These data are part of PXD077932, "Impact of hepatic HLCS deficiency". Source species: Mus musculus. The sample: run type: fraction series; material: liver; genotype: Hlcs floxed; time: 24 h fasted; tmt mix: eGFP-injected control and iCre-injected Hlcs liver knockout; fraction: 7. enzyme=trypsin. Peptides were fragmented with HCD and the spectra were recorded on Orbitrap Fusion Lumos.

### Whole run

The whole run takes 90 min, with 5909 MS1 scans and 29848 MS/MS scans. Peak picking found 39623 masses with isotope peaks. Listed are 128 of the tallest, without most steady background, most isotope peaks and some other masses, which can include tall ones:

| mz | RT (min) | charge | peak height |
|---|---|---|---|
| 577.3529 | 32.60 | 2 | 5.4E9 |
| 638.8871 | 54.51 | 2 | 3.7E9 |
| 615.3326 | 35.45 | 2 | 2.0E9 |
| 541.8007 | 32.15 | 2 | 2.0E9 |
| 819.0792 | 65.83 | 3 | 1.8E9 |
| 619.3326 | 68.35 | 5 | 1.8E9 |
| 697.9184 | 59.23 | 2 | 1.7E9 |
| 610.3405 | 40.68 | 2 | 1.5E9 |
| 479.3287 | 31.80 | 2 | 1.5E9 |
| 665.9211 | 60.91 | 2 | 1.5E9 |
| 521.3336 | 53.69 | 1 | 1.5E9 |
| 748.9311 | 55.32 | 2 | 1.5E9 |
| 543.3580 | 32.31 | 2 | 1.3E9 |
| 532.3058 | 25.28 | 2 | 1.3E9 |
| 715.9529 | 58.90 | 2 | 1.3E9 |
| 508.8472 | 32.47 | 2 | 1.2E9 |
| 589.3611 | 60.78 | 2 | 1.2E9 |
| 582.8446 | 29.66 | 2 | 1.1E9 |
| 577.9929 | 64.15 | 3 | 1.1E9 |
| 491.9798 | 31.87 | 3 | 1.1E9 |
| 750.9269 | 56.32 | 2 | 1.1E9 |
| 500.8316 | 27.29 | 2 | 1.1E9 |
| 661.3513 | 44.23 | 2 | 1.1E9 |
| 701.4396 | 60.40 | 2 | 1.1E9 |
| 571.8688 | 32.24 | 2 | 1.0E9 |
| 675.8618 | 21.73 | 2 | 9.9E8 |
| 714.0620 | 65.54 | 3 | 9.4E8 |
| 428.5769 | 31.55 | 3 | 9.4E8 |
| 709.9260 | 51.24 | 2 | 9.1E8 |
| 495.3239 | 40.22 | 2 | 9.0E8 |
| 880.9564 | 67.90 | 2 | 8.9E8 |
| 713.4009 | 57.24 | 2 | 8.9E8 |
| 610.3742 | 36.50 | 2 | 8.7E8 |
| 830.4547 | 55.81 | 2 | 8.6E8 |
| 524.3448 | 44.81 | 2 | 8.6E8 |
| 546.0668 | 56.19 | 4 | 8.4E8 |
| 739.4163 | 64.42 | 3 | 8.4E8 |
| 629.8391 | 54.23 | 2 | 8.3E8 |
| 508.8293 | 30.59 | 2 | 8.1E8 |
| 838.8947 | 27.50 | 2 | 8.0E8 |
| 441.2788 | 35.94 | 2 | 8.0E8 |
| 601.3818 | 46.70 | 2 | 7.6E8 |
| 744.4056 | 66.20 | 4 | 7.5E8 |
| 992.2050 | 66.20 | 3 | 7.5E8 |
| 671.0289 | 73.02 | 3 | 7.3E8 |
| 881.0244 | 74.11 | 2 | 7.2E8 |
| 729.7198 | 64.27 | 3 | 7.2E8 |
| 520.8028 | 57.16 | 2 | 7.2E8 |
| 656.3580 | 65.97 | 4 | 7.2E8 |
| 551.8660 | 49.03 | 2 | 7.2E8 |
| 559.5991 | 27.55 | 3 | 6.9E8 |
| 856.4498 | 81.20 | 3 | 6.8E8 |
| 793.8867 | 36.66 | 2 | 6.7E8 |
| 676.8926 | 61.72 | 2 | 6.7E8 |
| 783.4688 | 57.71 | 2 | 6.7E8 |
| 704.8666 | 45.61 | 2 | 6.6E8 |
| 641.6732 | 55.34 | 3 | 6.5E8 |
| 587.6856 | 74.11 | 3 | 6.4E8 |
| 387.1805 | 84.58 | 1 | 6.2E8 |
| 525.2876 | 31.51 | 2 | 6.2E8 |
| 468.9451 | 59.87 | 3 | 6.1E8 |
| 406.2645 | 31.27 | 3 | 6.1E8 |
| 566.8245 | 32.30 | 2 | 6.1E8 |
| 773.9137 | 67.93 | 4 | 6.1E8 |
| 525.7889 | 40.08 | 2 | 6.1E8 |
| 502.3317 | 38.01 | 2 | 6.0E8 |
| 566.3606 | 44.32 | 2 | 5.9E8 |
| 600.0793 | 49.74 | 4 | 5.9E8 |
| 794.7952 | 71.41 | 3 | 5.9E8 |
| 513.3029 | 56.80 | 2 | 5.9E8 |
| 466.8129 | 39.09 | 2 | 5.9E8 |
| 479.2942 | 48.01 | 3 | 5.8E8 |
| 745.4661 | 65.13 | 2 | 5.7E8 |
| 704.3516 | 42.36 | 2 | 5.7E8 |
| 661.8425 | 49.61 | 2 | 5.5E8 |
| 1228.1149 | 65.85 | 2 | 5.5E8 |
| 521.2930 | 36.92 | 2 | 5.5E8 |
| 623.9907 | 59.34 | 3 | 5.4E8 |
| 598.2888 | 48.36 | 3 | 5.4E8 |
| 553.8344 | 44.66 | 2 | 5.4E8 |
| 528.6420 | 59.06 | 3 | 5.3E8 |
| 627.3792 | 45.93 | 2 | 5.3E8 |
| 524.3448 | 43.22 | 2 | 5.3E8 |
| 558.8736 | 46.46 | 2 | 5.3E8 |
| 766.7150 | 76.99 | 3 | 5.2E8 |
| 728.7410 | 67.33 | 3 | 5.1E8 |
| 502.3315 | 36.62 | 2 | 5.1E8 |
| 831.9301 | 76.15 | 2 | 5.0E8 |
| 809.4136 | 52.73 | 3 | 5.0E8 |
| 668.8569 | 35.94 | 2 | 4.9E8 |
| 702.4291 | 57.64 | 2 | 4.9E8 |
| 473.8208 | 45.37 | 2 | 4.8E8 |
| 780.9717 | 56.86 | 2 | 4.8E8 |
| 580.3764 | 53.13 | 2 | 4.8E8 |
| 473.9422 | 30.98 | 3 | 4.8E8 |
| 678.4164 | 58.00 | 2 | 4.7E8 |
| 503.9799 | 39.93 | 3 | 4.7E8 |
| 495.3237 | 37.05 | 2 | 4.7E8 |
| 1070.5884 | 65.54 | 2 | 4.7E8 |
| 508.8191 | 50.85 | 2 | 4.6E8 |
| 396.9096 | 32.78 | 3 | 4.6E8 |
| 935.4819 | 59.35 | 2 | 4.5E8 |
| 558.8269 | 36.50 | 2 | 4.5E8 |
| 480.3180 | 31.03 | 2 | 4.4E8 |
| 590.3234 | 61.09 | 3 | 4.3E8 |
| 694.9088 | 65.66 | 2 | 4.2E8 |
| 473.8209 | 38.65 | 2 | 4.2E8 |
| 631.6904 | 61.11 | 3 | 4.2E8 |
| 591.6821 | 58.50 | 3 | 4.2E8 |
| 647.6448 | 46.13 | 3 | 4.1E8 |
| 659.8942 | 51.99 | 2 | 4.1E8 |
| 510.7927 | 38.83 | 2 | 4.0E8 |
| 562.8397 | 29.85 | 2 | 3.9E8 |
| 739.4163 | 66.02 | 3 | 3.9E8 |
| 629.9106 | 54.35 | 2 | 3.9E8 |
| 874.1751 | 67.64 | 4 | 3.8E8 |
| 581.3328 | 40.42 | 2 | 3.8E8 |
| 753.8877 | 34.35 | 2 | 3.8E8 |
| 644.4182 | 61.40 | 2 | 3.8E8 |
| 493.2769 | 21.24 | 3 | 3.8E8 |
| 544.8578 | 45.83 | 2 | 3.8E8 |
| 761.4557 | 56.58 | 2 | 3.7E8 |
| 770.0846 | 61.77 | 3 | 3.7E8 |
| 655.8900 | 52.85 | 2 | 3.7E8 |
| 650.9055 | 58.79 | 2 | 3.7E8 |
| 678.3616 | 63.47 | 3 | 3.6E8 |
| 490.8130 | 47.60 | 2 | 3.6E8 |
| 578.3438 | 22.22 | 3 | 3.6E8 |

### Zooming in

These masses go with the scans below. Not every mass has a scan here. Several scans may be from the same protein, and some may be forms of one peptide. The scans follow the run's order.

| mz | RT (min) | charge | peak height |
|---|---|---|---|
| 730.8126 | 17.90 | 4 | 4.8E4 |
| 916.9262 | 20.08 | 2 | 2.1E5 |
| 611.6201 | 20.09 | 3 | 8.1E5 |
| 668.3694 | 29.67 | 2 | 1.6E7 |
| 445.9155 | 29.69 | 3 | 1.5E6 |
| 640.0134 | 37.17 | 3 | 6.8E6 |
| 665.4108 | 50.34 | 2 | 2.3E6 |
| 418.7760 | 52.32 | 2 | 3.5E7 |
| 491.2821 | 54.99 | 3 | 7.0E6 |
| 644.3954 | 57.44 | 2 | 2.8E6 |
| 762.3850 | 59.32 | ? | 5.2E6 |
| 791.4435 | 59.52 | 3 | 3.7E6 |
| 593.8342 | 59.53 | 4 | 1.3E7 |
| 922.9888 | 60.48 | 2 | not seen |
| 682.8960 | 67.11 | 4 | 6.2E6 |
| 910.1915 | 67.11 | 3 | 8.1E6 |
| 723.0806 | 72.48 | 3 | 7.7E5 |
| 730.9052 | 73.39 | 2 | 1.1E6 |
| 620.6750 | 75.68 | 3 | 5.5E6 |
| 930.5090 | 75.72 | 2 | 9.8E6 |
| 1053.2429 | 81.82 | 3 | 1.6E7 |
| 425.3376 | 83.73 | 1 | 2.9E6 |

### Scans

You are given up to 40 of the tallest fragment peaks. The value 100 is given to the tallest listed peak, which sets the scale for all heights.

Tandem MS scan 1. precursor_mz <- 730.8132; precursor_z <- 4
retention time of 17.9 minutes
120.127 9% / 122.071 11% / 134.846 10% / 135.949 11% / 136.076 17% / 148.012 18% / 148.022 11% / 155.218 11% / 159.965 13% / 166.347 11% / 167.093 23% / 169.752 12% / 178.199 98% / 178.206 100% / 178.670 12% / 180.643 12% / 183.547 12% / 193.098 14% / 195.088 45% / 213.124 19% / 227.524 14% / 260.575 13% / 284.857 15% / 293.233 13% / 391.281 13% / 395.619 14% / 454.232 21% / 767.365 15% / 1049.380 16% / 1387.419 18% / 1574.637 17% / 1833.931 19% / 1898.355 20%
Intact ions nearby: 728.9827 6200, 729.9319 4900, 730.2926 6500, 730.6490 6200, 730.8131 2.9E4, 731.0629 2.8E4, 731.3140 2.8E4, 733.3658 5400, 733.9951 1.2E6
Putative peptide: no peptide assigned

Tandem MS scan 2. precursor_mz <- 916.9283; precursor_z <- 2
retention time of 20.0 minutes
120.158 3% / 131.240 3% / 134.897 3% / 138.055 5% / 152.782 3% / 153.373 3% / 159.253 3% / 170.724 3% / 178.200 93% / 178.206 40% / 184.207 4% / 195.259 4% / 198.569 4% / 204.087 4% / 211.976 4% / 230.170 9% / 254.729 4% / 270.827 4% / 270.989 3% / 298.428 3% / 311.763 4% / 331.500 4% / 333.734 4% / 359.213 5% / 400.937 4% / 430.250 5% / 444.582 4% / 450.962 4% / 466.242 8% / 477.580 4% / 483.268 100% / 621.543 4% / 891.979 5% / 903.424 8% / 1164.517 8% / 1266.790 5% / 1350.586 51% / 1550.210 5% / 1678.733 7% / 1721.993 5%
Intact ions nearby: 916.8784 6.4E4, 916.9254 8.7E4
Putative peptide: (+229.16)-EAGSEAESSSADPGPGR
Estimated confidence: good
Identified fragments: y5 at 483.268, b1 at 359.213, b2 at 430.250, b7 at 903.424, b10 at 1164.517, b12 at 1350.586, y5-NH3 at 466.242, tag ion at 230.170

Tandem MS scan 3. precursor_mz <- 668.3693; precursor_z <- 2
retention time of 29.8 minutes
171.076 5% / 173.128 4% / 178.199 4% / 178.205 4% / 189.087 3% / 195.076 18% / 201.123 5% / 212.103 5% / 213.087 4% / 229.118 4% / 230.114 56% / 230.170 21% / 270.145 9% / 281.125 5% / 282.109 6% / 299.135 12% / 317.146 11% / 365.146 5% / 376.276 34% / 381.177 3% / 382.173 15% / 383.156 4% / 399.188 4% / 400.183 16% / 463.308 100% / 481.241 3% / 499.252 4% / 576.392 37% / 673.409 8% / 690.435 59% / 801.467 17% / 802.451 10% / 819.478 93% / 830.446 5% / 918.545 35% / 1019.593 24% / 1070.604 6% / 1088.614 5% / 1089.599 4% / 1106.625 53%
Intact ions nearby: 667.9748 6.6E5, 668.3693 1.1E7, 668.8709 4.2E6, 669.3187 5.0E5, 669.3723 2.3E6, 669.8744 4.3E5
Putative peptide: TQSTVENLSK(+229.16)
Estimated confidence: firm
Identified fragments: y1 at 376.276, y2 at 463.308, y3 at 576.392, y4 at 690.435, y5 at 819.478, y6 at 918.545, y7 at 1019.593, y8 at 1106.625, b2 at 230.114, b3 at 317.146, y4-NH3 at 673.409, y5-H2O at 801.467, y5-NH3 at 802.451, y8-H2O at 1088.614, y8-NH3 at 1089.599, b2-H2O at 212.103, b2-NH3 at 213.087, b3-H2O at 299.135, b4-H2O at 400.183, b5-H2O at 499.252, ST-H2O internal at 171.076, TV-CO internal at 173.128, ST internal at 189.087, TV internal at 201.123, VE internal at 229.118, tag ion at 230.170

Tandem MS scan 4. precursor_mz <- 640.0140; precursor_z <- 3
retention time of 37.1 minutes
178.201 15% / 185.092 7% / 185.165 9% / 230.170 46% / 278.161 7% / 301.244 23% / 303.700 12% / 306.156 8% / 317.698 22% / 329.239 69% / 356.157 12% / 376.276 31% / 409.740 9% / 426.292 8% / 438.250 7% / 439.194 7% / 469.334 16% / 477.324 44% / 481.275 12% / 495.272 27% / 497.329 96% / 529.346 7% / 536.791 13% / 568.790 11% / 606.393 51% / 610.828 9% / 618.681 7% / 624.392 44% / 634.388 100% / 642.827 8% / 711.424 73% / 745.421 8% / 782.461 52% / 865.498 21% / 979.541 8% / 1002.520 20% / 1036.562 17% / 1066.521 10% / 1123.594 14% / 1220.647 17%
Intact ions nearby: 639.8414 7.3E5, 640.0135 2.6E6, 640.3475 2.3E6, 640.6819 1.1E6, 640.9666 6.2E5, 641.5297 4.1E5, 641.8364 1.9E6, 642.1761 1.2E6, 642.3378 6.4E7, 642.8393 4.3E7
Putative peptide: (+229.16)-VPAHPSGNM(+15.99)ASFTK(+229.16)
Estimated confidence: firm
Identified fragments: y1 at 376.276, y2 at 477.324, y3 at 624.392, y4 at 711.424, y5 at 782.461, y10++ at 642.827, b1 at 329.239, b2 at 426.292, b3 at 497.329, b4 at 634.388, b4++ at 317.698, b6++ at 409.740, b7++ at 438.250, b8++ at 495.272, b9++ at 568.790, y6-CH4SO at 865.498, y7-CH4SO at 979.541, y8-CH4SO at 1036.562, y9-CH4SO at 1123.594, y10-CH4SO at 1220.647, y10-CH4SO++ at 610.828, a1 at 301.244, a3 at 469.334, a4 at 606.393, p-CH4SO+++ at 618.681, PS internal at 185.092, PAH internal at 306.156, PSGN internal at 356.157, tag ion at 230.170

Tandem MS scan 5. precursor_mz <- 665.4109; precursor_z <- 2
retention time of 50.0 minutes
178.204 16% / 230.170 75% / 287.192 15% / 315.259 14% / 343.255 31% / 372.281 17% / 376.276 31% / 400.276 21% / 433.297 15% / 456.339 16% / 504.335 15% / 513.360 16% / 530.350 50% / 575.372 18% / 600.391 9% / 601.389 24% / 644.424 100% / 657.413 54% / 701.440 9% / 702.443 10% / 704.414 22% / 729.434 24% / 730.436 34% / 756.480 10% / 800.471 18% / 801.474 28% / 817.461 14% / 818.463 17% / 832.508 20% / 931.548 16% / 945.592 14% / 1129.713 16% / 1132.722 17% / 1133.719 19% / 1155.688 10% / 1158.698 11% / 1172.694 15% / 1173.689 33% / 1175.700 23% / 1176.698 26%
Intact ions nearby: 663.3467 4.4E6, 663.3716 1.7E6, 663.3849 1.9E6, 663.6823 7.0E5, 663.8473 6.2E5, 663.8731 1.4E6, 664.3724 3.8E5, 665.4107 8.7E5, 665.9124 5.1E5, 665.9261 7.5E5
Putative peptide: (+229.16)-GILSEAPGK(+229.16)
Estimated confidence: firm
Identified fragments: y1 at 376.276, y2 at 433.297, y3 at 530.350, y4 at 601.389, y5 at 730.436, y6 at 817.461, b1 at 287.192, b2 at 400.276, b3 at 513.360, b4 at 600.391, b5 at 729.434, b6 at 800.471, a2 at 372.281, a5 at 701.440, tag ion at 230.170

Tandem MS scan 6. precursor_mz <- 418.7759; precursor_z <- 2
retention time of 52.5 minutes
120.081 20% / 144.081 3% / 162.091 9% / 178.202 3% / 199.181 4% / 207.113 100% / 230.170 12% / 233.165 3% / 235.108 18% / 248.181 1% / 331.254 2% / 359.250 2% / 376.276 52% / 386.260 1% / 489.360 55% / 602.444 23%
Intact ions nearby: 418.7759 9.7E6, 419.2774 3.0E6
Putative peptide: unidentified

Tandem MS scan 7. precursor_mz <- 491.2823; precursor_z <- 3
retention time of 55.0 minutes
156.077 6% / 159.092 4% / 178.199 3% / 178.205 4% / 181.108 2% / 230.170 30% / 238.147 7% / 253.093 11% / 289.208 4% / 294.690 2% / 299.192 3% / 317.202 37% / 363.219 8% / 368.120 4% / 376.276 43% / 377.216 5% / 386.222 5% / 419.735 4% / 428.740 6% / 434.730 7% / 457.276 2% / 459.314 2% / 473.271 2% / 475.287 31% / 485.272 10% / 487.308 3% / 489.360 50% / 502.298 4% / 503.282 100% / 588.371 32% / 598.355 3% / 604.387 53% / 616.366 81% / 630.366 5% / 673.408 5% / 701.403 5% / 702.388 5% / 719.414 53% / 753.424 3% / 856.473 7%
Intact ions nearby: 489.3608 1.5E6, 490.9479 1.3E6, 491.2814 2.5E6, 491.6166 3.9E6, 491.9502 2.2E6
Putative peptide: (+229.16)-SWLHN(+0.98)DLK(+229.16)
Estimated confidence: firm
Identified fragments: y1 at 376.276, y2 at 489.360, y3 at 604.387, y4 at 719.414, y5 at 856.473, y5++ at 428.740, b1 at 317.202, b2 at 503.282, b3 at 616.366, b4 at 753.424, b4++ at 377.216, b5++ at 434.730, y4-H2O at 701.403, y4-NH3 at 702.388, y5-H2O++ at 419.735, b3-H2O at 598.355, a1 at 289.208, a2 at 475.287, a3 at 588.371, HN(+0.98) internal at 253.093, HN(+0.98)D internal at 368.120, imm(W) at 159.092, tag ion at 230.170

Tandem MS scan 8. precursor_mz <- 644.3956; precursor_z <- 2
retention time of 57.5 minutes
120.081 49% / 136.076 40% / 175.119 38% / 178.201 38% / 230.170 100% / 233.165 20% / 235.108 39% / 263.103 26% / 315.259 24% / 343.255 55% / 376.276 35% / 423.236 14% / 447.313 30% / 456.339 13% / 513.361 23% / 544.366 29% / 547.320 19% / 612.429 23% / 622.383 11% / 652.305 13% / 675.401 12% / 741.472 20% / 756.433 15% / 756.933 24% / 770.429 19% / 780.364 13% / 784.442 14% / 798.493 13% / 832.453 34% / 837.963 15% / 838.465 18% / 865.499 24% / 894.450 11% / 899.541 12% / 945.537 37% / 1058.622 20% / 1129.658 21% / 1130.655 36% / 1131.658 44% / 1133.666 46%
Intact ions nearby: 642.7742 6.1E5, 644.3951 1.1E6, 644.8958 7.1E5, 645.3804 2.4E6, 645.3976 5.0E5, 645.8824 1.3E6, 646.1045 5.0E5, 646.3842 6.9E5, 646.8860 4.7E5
Putative peptide: (+229.16)-LLGVEGTTLR
Estimated confidence: firm
Identified fragments: y1 at 175.119, y5 at 547.320, y8 at 832.453, y9 at 945.537, b1 at 343.255, b2 at 456.339, b3 at 513.361, b4 at 612.429, b5 at 741.472, b6 at 798.493, b7 at 899.541, a1 at 315.259, tag ion at 230.170

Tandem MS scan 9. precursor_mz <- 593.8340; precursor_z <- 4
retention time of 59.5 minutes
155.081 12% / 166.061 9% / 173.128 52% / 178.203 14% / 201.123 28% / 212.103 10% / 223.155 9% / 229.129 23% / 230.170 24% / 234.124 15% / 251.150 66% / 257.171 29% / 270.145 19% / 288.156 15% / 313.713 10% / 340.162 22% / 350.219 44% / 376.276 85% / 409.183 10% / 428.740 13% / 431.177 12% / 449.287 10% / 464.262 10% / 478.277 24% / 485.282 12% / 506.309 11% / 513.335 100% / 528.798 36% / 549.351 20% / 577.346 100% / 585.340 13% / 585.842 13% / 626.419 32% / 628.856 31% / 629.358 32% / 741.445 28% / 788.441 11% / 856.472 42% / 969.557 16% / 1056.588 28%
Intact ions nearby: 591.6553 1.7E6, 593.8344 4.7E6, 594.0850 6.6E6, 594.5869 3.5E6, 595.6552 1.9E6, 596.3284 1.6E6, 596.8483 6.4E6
Putative peptide: LHVVGAPGGQSLSLSLDDLHK(+229.16)
Estimated confidence: firm
Identified fragments: y1 at 376.276, y2 at 513.335, y2++ at 257.171, y3 at 626.419, y3++ at 313.713, y4 at 741.445, y5 at 856.472, y5++ at 428.740, y6 at 969.557, y6++ at 485.282, y7 at 1056.588, y7++ at 528.798, y8++ at 585.340, y9++ at 628.856, b2 at 251.150, b3 at 350.219, b4 at 449.287, b5 at 506.309, b6 at 577.346, b9 at 788.441, a2 at 223.155, a6 at 549.351, PG internal at 155.081, SL-CO internal at 173.128, SL internal at 201.123, PGG internal at 212.103, SLS-H2O internal at 270.145, SLS internal at 288.156, PGGQ internal at 340.162, SLDD internal at 431.177, tag ion at 230.170, y8++ isotope at 585.842, y9++ isotope at 629.358

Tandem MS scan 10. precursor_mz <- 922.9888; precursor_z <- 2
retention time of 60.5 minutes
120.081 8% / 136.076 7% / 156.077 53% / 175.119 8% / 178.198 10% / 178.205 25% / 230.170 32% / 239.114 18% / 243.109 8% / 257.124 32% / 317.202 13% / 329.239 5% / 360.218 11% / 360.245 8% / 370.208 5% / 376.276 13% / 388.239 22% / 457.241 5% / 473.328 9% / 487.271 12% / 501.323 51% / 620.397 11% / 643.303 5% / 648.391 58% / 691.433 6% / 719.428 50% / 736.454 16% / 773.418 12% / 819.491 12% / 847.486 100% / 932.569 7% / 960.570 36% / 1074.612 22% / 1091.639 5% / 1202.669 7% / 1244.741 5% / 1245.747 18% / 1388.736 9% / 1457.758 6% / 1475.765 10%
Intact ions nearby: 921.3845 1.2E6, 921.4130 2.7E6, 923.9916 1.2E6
Putative peptide: (+229.16)-SALFAQINQGESITH
Estimated confidence: firm
Identified fragments: y1 at 156.077, y2 at 257.124, y3 at 370.208, y4 at 457.241, y6 at 643.303, b1 at 317.202, b2 at 388.239, b3 at 501.323, b4 at 648.391, b5 at 719.428, b6 at 847.486, b7 at 960.570, b8 at 1074.612, b9 at 1202.669, b11 at 1388.736, b12 at 1475.765, y2-H2O at 239.114, a2 at 360.245, a3 at 473.328, a4 at 620.397, a5 at 691.433, a6 at 819.491, NQ internal at 243.109, imm(F) at 120.081, tag ion at 230.170

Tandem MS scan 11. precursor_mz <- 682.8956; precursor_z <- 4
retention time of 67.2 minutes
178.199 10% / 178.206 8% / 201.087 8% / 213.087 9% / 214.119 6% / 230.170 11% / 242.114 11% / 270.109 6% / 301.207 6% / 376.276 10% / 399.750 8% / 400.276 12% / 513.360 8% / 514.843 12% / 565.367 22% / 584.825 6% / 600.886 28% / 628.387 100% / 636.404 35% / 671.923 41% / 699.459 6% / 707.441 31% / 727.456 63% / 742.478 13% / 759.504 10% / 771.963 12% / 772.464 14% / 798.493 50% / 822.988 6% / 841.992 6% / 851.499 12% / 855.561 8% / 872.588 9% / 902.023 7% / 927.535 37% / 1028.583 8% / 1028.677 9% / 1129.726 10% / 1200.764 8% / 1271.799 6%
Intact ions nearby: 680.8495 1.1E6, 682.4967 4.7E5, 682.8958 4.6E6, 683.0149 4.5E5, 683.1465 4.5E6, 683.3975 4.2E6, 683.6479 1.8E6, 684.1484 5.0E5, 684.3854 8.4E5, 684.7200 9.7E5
Putative peptide: (+229.16)-AVLDVAETGTEAAAATGVIGGIRK(+229.16)
Estimated confidence: firm
Identified fragments: y1 at 376.276, y5 at 759.504, y6 at 872.588, y8 at 1028.677, y8++ at 514.843, y9 at 1129.726, y9++ at 565.367, y10 at 1200.764, y10++ at 600.886, y11 at 1271.799, y11++ at 636.404, y12++ at 671.923, y13++ at 707.441, y14++ at 771.963, b1 at 301.207, b2 at 400.276, b3 at 513.360, b4 at 628.387, b5 at 727.456, b6 at 798.493, b7 at 927.535, b8 at 1028.583, y5-NH3 at 742.478, y6-NH3 at 855.561, y16-H2O++ at 841.992, a5 at 699.459, AE internal at 201.087, AAA internal at 214.119, tag ion at 230.170, y14++ isotope at 772.464

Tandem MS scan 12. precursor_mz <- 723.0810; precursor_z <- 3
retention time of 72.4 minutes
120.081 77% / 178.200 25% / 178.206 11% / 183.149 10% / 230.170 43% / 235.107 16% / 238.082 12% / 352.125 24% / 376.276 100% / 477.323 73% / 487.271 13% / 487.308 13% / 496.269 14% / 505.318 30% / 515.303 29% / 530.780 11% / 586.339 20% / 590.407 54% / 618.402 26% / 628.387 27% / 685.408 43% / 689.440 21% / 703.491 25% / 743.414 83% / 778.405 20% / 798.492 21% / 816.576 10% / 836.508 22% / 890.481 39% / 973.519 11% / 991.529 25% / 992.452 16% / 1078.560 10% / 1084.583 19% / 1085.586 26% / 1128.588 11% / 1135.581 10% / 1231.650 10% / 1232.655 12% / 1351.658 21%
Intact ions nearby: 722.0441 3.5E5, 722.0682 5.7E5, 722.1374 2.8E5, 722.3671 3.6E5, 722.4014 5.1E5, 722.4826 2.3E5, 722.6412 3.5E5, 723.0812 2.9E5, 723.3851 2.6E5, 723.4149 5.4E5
Putative peptide: (+229.16)-DGIIDFTSGSELLITK(+229.16)
Estimated confidence: firm
Identified fragments: y1 at 376.276, y2 at 477.323, y3 at 590.407, y4 at 703.491, y5 at 816.576, b3 at 515.303, b4 at 628.387, b5 at 743.414, b6 at 890.481, b7 at 991.529, b8 at 1078.560, b9 at 1135.581, b11 at 1351.658, b7-H2O at 973.519, a3 at 487.308, imm(F) at 120.081, tag ion at 230.170

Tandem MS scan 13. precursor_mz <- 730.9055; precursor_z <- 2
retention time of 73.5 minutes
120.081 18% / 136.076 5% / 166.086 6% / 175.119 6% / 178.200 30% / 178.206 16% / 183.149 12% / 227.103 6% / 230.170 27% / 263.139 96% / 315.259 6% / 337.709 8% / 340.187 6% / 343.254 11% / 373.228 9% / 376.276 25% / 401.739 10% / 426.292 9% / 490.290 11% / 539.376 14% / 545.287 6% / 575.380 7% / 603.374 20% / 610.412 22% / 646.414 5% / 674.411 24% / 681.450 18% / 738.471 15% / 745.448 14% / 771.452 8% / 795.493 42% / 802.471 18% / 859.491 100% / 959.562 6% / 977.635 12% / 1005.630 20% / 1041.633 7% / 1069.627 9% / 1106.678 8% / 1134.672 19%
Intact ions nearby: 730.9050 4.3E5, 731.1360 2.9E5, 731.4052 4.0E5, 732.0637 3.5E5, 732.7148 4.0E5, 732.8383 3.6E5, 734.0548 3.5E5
Putative peptide: (+229.16)-LM(+15.99)LAAGGPLEPF
Estimated confidence: firm
Identified fragments: y1 at 166.086, y2 at 263.139, b1 at 343.254, b2 at 490.290, b3 at 603.374, b4 at 674.411, b5 at 745.448, b6 at 802.471, b7 at 859.491, b9 at 1069.627, b2-CH4SO at 426.292, b3-CH4SO at 539.376, b4-CH4SO at 610.412, b5-CH4SO at 681.450, b6-CH4SO at 738.471, b7-CH4SO at 795.493, b9-CH4SO at 1005.630, b10-CH4SO at 1134.672, a1 at 315.259, a3 at 575.380, a4 at 646.414, a9 at 1041.633, EP internal at 227.103, PLE internal at 340.187, imm(F) at 120.081, tag ion at 230.170

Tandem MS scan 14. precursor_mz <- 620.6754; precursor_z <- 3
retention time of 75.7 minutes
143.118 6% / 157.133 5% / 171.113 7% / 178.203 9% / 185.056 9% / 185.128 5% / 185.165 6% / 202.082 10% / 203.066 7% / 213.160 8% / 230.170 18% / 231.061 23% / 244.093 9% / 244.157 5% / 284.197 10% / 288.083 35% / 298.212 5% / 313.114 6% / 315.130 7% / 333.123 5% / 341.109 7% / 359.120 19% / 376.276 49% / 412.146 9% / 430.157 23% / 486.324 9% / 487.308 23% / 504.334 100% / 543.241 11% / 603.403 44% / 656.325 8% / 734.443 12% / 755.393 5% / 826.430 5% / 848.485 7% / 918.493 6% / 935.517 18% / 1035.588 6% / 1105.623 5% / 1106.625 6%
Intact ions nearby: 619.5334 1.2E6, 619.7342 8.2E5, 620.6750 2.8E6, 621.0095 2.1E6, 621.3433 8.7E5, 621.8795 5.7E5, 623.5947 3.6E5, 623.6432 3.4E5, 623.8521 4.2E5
Putative peptide: DDGAAILVAVSNMVQK(+229.16)
Estimated confidence: firm
Identified fragments: y1 at 376.276, y2 at 504.334, y3 at 603.403, y4 at 734.443, y5 at 848.485, y6 at 935.517, y8 at 1105.623, b2 at 231.061, b3 at 288.083, b4 at 359.120, b5 at 430.157, b6 at 543.241, b7 at 656.325, b8 at 755.393, b9 at 826.430, y2-H2O at 486.324, y2-NH3 at 487.308, y2-NH3++ at 244.157, y6-NH3 at 918.493, b4-H2O at 341.109, b5-H2O at 412.146, a2 at 203.066, VA-CO internal at 143.118, AI-CO internal at 157.133, VA internal at 171.113, AI internal at 185.128, LV-CO internal at 185.165, SN internal at 202.082, LV internal at 213.160, DGA internal at 244.093, LVA internal at 284.197, AIL internal at 298.212, DGAA internal at 315.130, SNM internal at 333.123, tag ion at 230.170, y8 isotope at 1106.625

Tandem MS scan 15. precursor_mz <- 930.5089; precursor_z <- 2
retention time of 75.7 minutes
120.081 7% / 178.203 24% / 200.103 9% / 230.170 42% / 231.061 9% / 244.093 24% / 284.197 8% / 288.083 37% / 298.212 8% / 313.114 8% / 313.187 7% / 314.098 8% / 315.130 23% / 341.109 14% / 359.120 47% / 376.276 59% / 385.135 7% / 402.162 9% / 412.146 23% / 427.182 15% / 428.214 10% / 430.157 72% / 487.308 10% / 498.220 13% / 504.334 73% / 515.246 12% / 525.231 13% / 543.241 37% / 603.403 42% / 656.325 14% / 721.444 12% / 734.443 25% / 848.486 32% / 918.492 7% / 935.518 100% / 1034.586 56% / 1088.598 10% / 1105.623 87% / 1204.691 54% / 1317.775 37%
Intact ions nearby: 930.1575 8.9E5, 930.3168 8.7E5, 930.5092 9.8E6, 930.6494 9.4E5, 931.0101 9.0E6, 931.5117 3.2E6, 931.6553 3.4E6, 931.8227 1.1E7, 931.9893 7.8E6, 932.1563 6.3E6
Same neutral mass as scan 14, at another charge and at about the same time. Recurring here: scan 14's b7, y1, y2, y3, y4, y5, y6 and y8.
Putative peptide: DDGAAILVAVSNMVQK(+229.16)
Estimated confidence: firm
Identified fragments: y1 at 376.276, y2 at 504.334, y3 at 603.403, y4 at 734.443, y5 at 848.486, y6 at 935.518, y7 at 1034.586, y8 at 1105.623, y9 at 1204.691, y10 at 1317.775, b2 at 231.061, b3 at 288.083, b4 at 359.120, b5 at 430.157, b6 at 543.241, b7 at 656.325, y2-NH3 at 487.308, y6-NH3 at 918.492, y8-NH3 at 1088.598, b4-H2O at 341.109, b5-H2O at 412.146, b6-H2O at 525.231, a5 at 402.162, a6 at 515.246, GAA internal at 200.103, DGA internal at 244.093, LVA internal at 284.197, AIL internal at 298.212, GAAI internal at 313.187, DGAA internal at 315.130, tag ion at 230.170

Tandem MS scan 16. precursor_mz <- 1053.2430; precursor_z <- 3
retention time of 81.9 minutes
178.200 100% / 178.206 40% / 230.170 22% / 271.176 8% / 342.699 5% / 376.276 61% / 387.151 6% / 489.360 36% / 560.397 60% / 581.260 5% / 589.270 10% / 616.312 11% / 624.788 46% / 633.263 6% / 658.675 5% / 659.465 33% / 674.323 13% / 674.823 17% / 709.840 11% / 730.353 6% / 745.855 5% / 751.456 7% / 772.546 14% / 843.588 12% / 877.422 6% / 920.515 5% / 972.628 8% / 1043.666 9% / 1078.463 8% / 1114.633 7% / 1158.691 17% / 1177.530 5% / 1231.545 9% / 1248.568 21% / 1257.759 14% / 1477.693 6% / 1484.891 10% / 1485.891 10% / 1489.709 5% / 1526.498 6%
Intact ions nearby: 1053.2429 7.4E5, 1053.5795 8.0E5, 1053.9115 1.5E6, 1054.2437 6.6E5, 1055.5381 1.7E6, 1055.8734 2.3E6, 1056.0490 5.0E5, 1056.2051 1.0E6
Putative peptide: VAGM(+15.99)LQNFEGNAVAAIAGGLVDAEALVALK(+229.16)
Estimated confidence: firm
Identified fragments: y1 at 376.276, y2 at 489.360, y3 at 560.397, y4 at 659.465, y5 at 772.546, y6 at 843.588, y7 at 972.628, y8 at 1043.666, y9 at 1158.691, y10 at 1257.759, y13 at 1484.891, b6 at 616.312, b7 at 730.353, b8 at 877.422, b11 at 1177.530, b12 at 1248.568, b15 at 1489.709, b12-NH3 at 1231.545, DAEA internal at 387.151, tag ion at 230.170, y13 isotope at 1485.891

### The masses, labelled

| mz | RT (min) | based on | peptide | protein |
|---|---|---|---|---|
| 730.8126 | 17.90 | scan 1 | no label | - |
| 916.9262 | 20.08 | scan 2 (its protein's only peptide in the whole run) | (+229.16)-EAGSEAESSSADPGPGR | Rrp1 (rests on one peptide) |
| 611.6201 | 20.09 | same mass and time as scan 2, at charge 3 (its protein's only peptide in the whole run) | (+229.16)-EAGSEAESSSADPGPGR | Rrp1 (rests on one peptide) |
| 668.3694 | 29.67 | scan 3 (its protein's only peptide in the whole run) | TQSTVENLSK(+229.16) | Gk (rests on one peptide) |
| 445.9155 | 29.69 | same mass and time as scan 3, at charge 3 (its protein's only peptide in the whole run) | TQSTVENLSK(+229.16) | Gk (rests on one peptide) |
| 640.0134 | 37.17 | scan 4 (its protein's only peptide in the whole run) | (+229.16)-VPAHPSGNM(+15.99)ASFTK(+229.16) | Rxra (rests on one peptide) |
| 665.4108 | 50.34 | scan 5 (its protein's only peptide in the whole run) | (+229.16)-GILSEAPGK(+229.16) | Mul1 (rests on one peptide) |
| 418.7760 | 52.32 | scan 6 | no label | - |
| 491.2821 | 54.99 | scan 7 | (+229.16)-SWLHN(+0.98)DLK(+229.16) | Ndufs1 |
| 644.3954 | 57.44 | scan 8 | (+229.16)-LLGVEGTTLR | Myo1c |
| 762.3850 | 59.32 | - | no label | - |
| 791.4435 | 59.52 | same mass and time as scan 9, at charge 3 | LHVVGAPGGQSLSLSLDDLHK(+229.16) | Suox |
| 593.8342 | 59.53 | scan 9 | LHVVGAPGGQSLSLSLDDLHK(+229.16) | Suox |
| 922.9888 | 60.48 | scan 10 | (+229.16)-SALFAQINQGESITH | Cap1 |
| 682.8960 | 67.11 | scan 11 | (+229.16)-AVLDVAETGTEAAAATGVIGGIRK(+229.16) | Serpina3k |
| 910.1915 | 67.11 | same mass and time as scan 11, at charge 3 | (+229.16)-AVLDVAETGTEAAAATGVIGGIRK(+229.16) | Serpina3k |
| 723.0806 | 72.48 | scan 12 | (+229.16)-DGIIDFTSGSELLITK(+229.16) | Myo1c |
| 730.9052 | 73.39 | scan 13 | (+229.16)-LM(+15.99)LAAGGPLEPF | Suox |
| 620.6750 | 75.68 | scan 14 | DDGAAILVAVSNMVQK(+229.16) | Ndufs1 |
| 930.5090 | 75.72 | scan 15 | DDGAAILVAVSNMVQK(+229.16) | Ndufs1 |
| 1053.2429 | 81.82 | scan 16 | VAGM(+15.99)LQNFEGNAVAAIAGGLVDAEALVALK(+229.16) | Ndufs1 |
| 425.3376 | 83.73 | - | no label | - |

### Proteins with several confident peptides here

- Scans 7, 14, 15 and 16: 3 peptides of NADH-ubiquinone oxidoreductase 75 kDa subunit, mitochondrial (Ndufs1, Q91VD9). These scans cover residues 326-355, 421-428 and 484-499 of its 727 residues.
- Scans 8 and 12: 2 peptides of Unconventional myosin-Ic (Myo1c, Q9WTI7). These scans cover residues 341-350 and 1032-1047 of its 1063 residues.
- Scans 9 and 13: 2 peptides of Sulfite oxidase, mitochondrial (Suox, Q8R086). These scans cover residues 126-137 and 233-253 of its 546 residues.